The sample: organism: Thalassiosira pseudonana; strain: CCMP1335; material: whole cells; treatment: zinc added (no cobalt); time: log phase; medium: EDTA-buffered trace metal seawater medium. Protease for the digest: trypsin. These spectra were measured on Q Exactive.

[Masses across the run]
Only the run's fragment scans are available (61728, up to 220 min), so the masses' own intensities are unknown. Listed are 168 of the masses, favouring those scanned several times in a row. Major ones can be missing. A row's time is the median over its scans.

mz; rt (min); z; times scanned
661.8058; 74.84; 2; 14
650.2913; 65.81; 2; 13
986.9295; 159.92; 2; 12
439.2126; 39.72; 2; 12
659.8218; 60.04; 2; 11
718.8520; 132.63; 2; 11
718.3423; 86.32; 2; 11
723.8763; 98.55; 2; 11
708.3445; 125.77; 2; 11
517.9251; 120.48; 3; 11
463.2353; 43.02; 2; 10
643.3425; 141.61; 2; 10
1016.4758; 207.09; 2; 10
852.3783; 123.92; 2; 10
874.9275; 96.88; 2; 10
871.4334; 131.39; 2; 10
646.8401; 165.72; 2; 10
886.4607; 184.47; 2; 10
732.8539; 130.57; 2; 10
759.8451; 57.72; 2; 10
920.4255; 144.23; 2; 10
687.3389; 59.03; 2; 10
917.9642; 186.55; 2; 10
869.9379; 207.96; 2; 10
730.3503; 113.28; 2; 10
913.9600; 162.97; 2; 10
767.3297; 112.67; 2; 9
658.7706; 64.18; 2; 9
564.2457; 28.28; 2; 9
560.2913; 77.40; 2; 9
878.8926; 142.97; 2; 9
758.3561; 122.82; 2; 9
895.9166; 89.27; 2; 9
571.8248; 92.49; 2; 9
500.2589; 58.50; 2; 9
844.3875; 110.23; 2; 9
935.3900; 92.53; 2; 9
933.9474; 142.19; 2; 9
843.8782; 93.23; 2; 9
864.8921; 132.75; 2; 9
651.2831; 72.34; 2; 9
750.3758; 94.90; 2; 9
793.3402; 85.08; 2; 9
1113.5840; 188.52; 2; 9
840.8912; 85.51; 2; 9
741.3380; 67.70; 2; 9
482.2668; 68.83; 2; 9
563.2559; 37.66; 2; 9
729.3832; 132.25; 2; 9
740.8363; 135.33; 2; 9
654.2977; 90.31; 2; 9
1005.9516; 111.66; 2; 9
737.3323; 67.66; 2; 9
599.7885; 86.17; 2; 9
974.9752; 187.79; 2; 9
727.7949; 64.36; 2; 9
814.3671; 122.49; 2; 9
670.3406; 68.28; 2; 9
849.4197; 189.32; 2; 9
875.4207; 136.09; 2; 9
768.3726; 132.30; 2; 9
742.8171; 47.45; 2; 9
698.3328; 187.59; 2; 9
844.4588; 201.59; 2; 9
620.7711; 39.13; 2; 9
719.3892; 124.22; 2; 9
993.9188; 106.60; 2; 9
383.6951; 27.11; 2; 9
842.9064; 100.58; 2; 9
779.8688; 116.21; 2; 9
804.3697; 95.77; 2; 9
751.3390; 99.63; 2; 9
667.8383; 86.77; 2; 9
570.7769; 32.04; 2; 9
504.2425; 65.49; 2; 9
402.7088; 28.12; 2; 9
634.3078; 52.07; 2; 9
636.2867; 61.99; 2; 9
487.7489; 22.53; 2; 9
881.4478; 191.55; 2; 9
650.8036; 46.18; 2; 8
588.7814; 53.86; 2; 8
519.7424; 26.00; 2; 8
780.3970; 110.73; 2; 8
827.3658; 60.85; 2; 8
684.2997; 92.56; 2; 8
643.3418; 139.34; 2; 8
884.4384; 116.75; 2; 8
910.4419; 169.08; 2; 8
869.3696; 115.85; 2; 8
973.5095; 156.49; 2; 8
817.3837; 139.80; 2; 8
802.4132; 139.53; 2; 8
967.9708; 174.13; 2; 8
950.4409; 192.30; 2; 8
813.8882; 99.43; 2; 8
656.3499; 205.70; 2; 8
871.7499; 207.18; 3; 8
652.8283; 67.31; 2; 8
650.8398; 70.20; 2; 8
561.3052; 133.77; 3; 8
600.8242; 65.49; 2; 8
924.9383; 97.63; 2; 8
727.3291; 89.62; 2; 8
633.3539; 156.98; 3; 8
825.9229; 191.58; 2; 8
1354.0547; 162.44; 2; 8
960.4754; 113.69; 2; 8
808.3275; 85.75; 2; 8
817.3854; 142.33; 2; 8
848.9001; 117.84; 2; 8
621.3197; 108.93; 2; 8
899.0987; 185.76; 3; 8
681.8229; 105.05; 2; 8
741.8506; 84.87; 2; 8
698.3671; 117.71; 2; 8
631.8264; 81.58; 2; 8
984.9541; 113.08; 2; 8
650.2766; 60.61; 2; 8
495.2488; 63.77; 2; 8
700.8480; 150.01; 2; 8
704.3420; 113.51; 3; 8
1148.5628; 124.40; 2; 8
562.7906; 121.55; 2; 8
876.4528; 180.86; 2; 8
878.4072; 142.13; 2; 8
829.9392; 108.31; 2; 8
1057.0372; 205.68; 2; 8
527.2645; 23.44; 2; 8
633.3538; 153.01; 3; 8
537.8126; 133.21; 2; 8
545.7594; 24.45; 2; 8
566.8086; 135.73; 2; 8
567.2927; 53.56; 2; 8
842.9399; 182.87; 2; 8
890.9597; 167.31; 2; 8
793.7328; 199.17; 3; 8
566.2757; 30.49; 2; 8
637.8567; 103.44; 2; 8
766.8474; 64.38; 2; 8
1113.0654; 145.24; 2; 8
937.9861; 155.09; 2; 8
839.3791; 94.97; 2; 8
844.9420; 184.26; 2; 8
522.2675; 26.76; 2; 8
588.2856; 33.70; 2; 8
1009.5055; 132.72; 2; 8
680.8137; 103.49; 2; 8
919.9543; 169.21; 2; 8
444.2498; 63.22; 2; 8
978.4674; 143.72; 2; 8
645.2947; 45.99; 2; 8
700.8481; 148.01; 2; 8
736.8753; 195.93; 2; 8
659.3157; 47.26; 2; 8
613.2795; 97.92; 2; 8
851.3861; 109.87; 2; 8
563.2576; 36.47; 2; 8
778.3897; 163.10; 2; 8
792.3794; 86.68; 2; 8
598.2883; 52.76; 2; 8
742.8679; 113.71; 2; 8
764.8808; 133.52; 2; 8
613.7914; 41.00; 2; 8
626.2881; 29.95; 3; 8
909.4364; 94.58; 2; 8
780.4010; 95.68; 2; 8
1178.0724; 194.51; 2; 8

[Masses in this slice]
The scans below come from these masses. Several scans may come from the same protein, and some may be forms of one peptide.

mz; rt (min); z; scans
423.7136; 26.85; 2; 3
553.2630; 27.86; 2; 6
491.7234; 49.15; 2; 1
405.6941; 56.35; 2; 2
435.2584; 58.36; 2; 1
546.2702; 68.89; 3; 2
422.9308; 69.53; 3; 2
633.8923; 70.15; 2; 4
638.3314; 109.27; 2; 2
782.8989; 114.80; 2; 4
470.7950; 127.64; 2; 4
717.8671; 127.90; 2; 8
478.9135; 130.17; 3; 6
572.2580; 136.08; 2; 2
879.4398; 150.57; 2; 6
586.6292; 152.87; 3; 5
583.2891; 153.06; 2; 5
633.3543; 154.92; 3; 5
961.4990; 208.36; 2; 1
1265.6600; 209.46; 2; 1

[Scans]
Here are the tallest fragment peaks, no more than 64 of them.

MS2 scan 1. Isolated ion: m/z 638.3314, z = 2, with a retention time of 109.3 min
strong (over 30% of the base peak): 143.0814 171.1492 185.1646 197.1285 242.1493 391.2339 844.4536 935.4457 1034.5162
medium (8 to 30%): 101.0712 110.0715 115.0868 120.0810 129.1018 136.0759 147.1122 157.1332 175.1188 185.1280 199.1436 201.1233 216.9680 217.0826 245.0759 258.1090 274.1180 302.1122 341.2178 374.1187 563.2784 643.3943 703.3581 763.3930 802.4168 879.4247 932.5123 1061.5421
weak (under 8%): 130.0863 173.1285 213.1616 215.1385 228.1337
Putative IDs:
* AAVVGDTVGDPFK | confident
From: H(+)-exporting diphosphatase (THAPSDRAFT_39520, B8BUE1, Thalassiosira pseudonana)
Matched peaks: 242.1493 = b3; 935.4457 = y9; 391.2339 = y3; 1034.5162 = y10; 143.0814 = b2; 171.1492 = int. VV-CO; 199.1436 = int. VV; 115.0868 = a2; 120.0810 = imm F; 201.1233 = int. TV; 217.0826 = int. DT; 129.1018 = y1-H2O; 341.2178 = b4; 763.3930 = y7; 147.1122 = y1; 563.2784 = y5; 130.0863 = y1-NH3; 173.1285 = int. TV-CO

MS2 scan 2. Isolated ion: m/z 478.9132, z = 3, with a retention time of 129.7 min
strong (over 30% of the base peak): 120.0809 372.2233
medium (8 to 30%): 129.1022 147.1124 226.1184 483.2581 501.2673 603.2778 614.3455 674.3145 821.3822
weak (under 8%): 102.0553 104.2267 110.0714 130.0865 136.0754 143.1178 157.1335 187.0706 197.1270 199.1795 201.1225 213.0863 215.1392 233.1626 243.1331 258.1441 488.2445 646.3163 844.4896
Putative IDs:
* KPDFDAFIEPQK | confident
From: Phosphoribulokinase (PRK1, B8BZ40, Thalassiosira pseudonana)
Matched peaks: 120.0809 = imm F; 372.2233 = y3; 674.3145 = b6; 129.1022 = y1-H2O; 226.1184 = int. PQ; 821.3822 = b7; 614.3455 = y5; 483.2581 = y4-H2O; 501.2673 = y4; 147.1124 = y1; 603.2778 = b5; 258.1441 = y2-NH3; 102.0553 = imm E; 213.0863 = int. PD; 130.0865 = y1-NH3; 187.0706 = int. DA; 646.3163 = a6; 215.1392 = int. IE-CO; 488.2445 = b4; 243.1331 = int. IE

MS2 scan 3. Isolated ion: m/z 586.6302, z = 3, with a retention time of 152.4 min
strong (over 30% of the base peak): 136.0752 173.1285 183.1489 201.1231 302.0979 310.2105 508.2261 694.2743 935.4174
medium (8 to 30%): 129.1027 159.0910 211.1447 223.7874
Putative IDs:
* DGEVPIVIGLAADSGC[Carbamidomethyl]GK | tentative
From: Phosphoribulokinase (PRK1, B8BZ40, Thalassiosira pseudonana), if the peptide is right
Matched peaks: 302.0979 = b3; 694.2743 = y7; 310.2105 = int. VPI; 935.4174 = y10; 183.1489 = int. PI-CO; 508.2261 = y5; 211.1447 = int. PI; 129.1027 = y1-H2O

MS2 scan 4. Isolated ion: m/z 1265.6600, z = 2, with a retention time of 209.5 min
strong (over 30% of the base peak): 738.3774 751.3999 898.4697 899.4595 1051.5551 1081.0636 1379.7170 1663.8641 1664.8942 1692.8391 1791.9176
Putative IDs:
* AGLEGPGGVQGNLDPGVLFGDFATIK with an M+1 precursor | tentative
From: Uroporphyrinogen decarboxylase (THAPSDRAFT_270346, B8BTK9, Thalassiosira pseudonana), if the peptide is right
Matched peaks: 1379.7170 = y13; 1791.9176 = y17; 751.3999 = y7; 1663.8641 = y16; 1051.5551 = y21++; 738.3774 = b9; 898.4697 = y8

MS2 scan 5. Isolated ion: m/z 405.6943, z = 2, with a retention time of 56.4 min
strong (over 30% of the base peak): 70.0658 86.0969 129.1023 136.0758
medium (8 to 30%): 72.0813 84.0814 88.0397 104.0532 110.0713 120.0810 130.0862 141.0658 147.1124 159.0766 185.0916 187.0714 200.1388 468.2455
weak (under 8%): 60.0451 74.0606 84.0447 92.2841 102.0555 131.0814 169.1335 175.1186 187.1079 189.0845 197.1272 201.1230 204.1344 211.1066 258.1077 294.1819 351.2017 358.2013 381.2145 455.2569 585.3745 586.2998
Putative IDs: unassigned

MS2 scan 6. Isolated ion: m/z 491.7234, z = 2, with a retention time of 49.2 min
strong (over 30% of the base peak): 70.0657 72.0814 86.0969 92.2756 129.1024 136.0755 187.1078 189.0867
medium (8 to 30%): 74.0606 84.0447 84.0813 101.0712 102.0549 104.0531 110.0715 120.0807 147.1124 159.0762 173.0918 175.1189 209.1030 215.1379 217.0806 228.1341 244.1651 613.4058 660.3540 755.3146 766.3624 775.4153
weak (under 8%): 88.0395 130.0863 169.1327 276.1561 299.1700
Putative IDs: none found

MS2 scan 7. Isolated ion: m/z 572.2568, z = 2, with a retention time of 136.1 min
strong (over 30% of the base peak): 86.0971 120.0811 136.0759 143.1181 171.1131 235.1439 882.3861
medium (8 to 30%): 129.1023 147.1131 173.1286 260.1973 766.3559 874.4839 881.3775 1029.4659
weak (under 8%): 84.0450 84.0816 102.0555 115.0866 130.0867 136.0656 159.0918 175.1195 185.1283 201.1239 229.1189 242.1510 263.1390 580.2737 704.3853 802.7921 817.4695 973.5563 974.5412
Putative IDs: not identified

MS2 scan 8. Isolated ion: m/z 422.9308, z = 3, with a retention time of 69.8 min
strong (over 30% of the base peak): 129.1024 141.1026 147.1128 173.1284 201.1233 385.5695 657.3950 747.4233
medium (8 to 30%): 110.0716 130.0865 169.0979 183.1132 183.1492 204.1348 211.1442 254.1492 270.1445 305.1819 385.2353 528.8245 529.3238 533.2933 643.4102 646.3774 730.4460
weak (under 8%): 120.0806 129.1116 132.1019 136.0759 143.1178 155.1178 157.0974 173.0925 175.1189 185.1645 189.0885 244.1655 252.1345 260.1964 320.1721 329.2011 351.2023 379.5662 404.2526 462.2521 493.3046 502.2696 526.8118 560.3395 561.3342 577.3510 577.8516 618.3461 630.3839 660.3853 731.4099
Putative IDs:
* LPATVKPGVVTGK | confident
From: fructose-bisphosphate aldolase (THAPSDRAFT_270396, B8C0L7, Thalassiosira pseudonana)
Matched peaks: 129.1024 = y1-H2O; 657.3950 = y7; 385.5695 = y12+++ M+1; 147.1128 = y1; 385.2353 = y12+++; 529.3238 = y11++ M+1; 305.1819 = y3; 130.0865 = y1-NH3; 528.8245 = y11++; 183.1492 = a2; 270.1445 = int. PAT; 254.1492 = int. PGV; 204.1348 = y2; 211.1442 = b2; 577.8516 = y12++ M+1; 493.3046 = y10++; 560.3395 = y6; 577.3510 = y12++; 329.2011 = y7++; 252.1345 = int. PAT-H2O; 404.2526 = y4

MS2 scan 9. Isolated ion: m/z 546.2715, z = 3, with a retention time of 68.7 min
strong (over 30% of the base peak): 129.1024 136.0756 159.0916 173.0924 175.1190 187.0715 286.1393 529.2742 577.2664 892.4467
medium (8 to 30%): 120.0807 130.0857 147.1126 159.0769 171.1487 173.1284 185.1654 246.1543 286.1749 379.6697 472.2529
Putative IDs: unknown

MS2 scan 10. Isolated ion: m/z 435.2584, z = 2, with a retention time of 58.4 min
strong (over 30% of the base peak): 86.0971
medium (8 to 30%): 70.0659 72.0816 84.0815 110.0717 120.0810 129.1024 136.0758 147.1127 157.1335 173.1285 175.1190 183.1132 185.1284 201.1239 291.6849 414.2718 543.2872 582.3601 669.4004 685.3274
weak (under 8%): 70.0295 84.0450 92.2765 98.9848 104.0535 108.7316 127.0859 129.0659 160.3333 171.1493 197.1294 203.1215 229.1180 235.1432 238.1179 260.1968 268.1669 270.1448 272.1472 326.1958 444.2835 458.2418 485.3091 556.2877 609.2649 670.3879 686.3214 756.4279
Putative IDs:
* LSSPAPGIK | confident
From: Phosphoribulokinase (PRK1, B8BZ40, Thalassiosira pseudonana)
Matched peaks: 86.0971 = imm L/I; 414.2718 = y4; 201.1239 = b2; 70.0659 = imm P; 173.1285 = a2; 669.4004 = y7; 129.1024 = y1-H2O; 582.3601 = y6; 147.1127 = y1; 84.0815 = imm K-NH3; 291.6849 = y6++; 183.1132 = b2-H2O; 270.1448 = b3-H2O; 326.1958 = y7-H2O++; 260.1968 = y2; 485.3091 = y5; 756.4279 = y8; 268.1669 = int. PGI

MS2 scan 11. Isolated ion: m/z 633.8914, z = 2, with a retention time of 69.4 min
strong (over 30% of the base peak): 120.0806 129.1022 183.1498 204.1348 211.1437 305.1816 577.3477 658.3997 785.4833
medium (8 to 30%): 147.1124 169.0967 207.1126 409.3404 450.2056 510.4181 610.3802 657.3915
The same neutral mass as scan 8, at another charge and at about the same time. Recurring here: that scan's b2, y1, y2, y3, y7 and y12++.
Putative IDs:
* LPATVKPGVVTGK | confident
From: fructose-bisphosphate aldolase (THAPSDRAFT_270396, B8C0L7, Thalassiosira pseudonana)
Matched peaks: 577.3477 = y12++; 129.1022 = y1-H2O; 305.1816 = y3; 211.1437 = b2; 204.1348 = y2; 183.1498 = a2; 785.4833 = y8; 657.3915 = y7; 147.1124 = y1; 169.0967 = int. PA

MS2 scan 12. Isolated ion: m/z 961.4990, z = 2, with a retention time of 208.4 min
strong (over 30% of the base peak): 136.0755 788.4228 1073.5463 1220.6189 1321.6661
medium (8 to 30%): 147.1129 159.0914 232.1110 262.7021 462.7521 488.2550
Putative IDs:
* VGLSMLTFLGDPNSELTK | fairly confident
From: Redoxin domain-containing protein (THAPSDRAFT_270271, B8CEJ4, Thalassiosira pseudonana)
Matched peaks: 788.4228 = y7; 1321.6661 = y12; 1073.5463 = y10; 1220.6189 = y11; 488.2550 = b5; 147.1129 = y1

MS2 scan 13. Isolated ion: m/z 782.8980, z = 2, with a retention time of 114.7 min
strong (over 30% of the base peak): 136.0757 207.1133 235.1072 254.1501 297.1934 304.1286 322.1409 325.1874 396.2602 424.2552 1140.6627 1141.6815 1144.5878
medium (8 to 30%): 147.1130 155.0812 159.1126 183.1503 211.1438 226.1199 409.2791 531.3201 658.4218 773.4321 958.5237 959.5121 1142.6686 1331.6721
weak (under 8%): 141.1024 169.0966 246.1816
Putative IDs: none found

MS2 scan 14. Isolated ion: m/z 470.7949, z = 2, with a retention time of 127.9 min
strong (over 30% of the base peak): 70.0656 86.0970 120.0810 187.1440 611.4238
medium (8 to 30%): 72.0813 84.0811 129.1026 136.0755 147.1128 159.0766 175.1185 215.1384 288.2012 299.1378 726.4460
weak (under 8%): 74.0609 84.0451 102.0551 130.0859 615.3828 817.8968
Putative IDs:
* TIDPLLIR | confident
From: Uroporphyrinogen decarboxylase (THAPSDRAFT_270346, B8BTK9, Thalassiosira pseudonana)
Matched peaks: 86.0970 = imm L/I; 187.1440 = a2; 70.0656 = imm P; 611.4238 = y5; 726.4460 = y6; 175.1185 = y1; 288.2012 = y2; 215.1384 = b2; 74.0609 = a1

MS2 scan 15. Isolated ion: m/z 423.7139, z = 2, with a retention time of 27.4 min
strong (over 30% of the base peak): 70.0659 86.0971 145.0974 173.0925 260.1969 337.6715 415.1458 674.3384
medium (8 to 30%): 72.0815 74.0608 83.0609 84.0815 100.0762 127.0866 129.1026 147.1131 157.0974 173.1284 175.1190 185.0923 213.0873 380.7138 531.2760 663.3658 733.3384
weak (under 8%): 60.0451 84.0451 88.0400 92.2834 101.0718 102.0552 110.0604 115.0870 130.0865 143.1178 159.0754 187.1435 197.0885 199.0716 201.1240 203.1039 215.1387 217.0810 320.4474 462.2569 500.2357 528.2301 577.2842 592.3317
Putative IDs:
* ATPDSDLK | confident
From: H(+)-exporting diphosphatase (THAPSDRAFT_39520, B8BUE1, Thalassiosira pseudonana)
Matched peaks: 86.0971 = imm L/I; 145.0974 = a2; 674.3384 = y6; 173.0925 = b2; 70.0659 = imm P; 260.1969 = y2; 337.6715 = y6++; 415.1458 = int. PDSD; 147.1131 = y1; 129.1026 = y1-H2O; 84.0815 = imm K-NH3; 74.0608 = imm T; 213.0873 = int. PD; 185.0923 = int. PD-CO; 577.2842 = y5; 462.2569 = y4; 130.0865 = y1-NH3; 528.2301 = int. PDSDL; 88.0400 = imm D; 60.0451 = imm S

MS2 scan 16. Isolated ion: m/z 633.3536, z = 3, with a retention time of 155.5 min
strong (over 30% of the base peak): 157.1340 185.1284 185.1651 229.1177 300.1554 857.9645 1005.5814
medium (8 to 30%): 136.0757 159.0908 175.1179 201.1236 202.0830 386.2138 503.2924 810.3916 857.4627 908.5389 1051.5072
Putative IDs:
* ALDLELTHPGPVGVLGPGR | fairly confident
From: Redoxin domain-containing protein (THAPSDRAFT_270271, B8CEJ4, Thalassiosira pseudonana)
Matched peaks: 1005.5814 = y11; 157.1340 = a2; 300.1554 = b3; 185.1284 = b2; 229.1177 = int. LD; 857.4627 = y17++; 201.1236 = int. LD-CO; 386.2138 = y4; 908.5389 = y10; 503.2924 = y11++; 175.1179 = y1

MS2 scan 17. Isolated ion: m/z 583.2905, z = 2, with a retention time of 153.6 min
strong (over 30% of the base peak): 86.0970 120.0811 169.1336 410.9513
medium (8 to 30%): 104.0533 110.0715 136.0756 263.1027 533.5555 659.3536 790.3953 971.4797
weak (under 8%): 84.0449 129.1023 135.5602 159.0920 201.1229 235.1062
Putative IDs:
* FDLMFEHVK | fairly confident
From: Phosphoribulokinase (PRK1, B8BZ40, Thalassiosira pseudonana)
Matched peaks: 86.0970 = imm L/I; 120.0811 = imm F; 659.3536 = y5; 104.0533 = imm M; 110.0715 = imm H; 263.1027 = b2; 790.3953 = y6; 235.1062 = a2; 84.0449 = imm E-H2O; 129.1023 = y1-H2O

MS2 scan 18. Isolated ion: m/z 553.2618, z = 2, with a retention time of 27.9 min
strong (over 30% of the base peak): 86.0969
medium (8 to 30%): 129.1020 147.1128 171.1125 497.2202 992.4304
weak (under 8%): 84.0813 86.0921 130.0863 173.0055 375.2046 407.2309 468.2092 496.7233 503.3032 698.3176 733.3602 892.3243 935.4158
Putative IDs:
* IGSDDDKPMK | confident
From: fructose-bisphosphate aldolase (THAPSDRAFT_270396, B8C0L7, Thalassiosira pseudonana)
Matched peaks: 86.0969 = imm L/I; 992.4304 = y9; 171.1125 = b2; 147.1128 = y1; 129.1020 = y1-H2O; 375.2046 = y3; 84.0813 = imm K-NH3; 935.4158 = y8; 130.0863 = y1-NH3; 496.7233 = y9++; 733.3602 = y6; 468.2092 = y8++; 503.3032 = y4

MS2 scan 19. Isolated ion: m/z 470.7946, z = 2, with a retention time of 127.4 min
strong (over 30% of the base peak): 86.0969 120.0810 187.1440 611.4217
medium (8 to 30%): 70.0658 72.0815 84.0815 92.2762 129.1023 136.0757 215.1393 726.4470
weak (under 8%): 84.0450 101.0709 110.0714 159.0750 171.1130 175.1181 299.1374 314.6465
The same precursor as scan 14. Shared peaks include that scan's b2, y1, y5 and y6.
Putative IDs:
* TIDPLLIR | fairly confident
From: Uroporphyrinogen decarboxylase (THAPSDRAFT_270346, B8BTK9, Thalassiosira pseudonana)
Matched peaks: 187.1440 = a2; 86.0969 = imm L/I; 611.4217 = y5; 726.4470 = y6; 70.0658 = imm P; 215.1393 = b2; 175.1181 = y1

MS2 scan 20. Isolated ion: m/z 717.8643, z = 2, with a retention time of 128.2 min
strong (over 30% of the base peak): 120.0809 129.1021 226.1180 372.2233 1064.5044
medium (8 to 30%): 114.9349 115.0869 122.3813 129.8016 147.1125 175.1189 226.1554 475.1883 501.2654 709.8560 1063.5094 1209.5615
Same neutral mass as scan 2, in a different charge state, but 2 min earlier. The peaks in common include scan 2's y1, y3 and y4.
Putative IDs:
* KPDFDAFIEPQK | fairly confident
From: Phosphoribulokinase (PRK1, B8BZ40, Thalassiosira pseudonana)
Matched peaks: 372.2233 = y3; 129.1021 = y1-H2O; 120.0809 = imm F; 226.1180 = int. PQ; 147.1125 = y1; 1063.5094 = b9; 501.2654 = y4; 226.1554 = b2

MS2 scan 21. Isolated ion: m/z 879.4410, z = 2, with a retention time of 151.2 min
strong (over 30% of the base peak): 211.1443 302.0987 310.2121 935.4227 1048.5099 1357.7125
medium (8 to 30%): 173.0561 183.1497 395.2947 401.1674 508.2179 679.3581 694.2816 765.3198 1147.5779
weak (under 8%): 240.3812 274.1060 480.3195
Putative IDs:
* DGEVPIVIGLAADSGC[Carbamidomethyl]GK | confident
From: Phosphoribulokinase (PRK1, B8BZ40, Thalassiosira pseudonana)
Matched peaks: 302.0987 = b3; 935.4227 = y10; 1357.7125 = y14; 310.2121 = int. VPI; 1048.5099 = y11; 211.1443 = int. PI; 679.3581 = y14++; 765.3198 = y8; 694.2816 = y7; 1147.5779 = y12; 173.0561 = b2; 183.1497 = int. PI-CO; 401.1674 = b4; 508.2179 = y5; 480.3195 = int. PIVIG; 274.1060 = a3

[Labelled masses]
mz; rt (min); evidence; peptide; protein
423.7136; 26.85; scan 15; ATPDSDLK; H(+)-exporting diphosphatase (B8BUE1)
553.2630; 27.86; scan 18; IGSDDDKPMK; fructose-bisphosphate aldolase (B8C0L7)
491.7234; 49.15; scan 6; not assigned; -
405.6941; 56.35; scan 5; not assigned; -
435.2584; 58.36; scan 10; LSSPAPGIK; PRK1
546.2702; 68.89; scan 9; not assigned; -
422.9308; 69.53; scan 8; LPATVKPGVVTGK; fructose-bisphosphate aldolase (B8C0L7)
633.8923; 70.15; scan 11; LPATVKPGVVTGK; fructose-bisphosphate aldolase (B8C0L7)
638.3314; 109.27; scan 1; AAVVGDTVGDPFK; H(+)-exporting diphosphatase (B8BUE1)
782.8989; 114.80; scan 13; not assigned; -
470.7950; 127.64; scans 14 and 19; TIDPLLIR; Uroporphyrinogen decarboxylase (B8BTK9)
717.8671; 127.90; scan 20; KPDFDAFIEPQK; PRK1
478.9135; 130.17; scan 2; KPDFDAFIEPQK; PRK1
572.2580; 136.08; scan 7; not assigned; -
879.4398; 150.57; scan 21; DGEVPIVIGLAADSGC[Carbamidomethyl]GK; PRK1
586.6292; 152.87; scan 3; DGEVPIVIGLAADSGC[Carbamidomethyl]GK (uncertain); PRK1, if the peptide is right
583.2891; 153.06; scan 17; FDLMFEHVK; PRK1
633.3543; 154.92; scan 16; ALDLELTHPGPVGVLGPGR; Redoxin domain-containing protein (B8CEJ4)
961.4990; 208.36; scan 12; VGLSMLTFLGDPNSELTK; Redoxin domain-containing protein (B8CEJ4)
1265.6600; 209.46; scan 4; AGLEGPGGVQGNLDPGVLFGDFATIK with an M+1 precursor (uncertain); Uroporphyrinogen decarboxylase (B8BTK9), if the peptide is right

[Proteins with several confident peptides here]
- Scans 1 and 15: 2 peptides of H(+)-exporting diphosphatase (THAPSDRAFT_39520, B8BUE1, Thalassiosira pseudonana). These scans cover residues 603-610 and 619-631 of its 668 residues.
- Scans 2, 10, 17, 20 and 21: 4 peptides of Phosphoribulokinase (PRK1, B8BZ40, Thalassiosira pseudonana). These scans cover residues 34-51, 120-128, 217-228 and 284-292 of its 389 residues. Scan 3 may belong here too.
- Scans 8, 11 and 18: 2 peptides of fructose-bisphosphate aldolase (THAPSDRAFT_270396, B8C0L7, Thalassiosira pseudonana). These scans cover residues 43-55 and 292-301 of its 400 residues.
- Scans 12 and 16: 2 peptides of Redoxin domain-containing protein (THAPSDRAFT_270271, B8CEJ4, Thalassiosira pseudonana). These scans cover residues 10-46 of its 90 residues.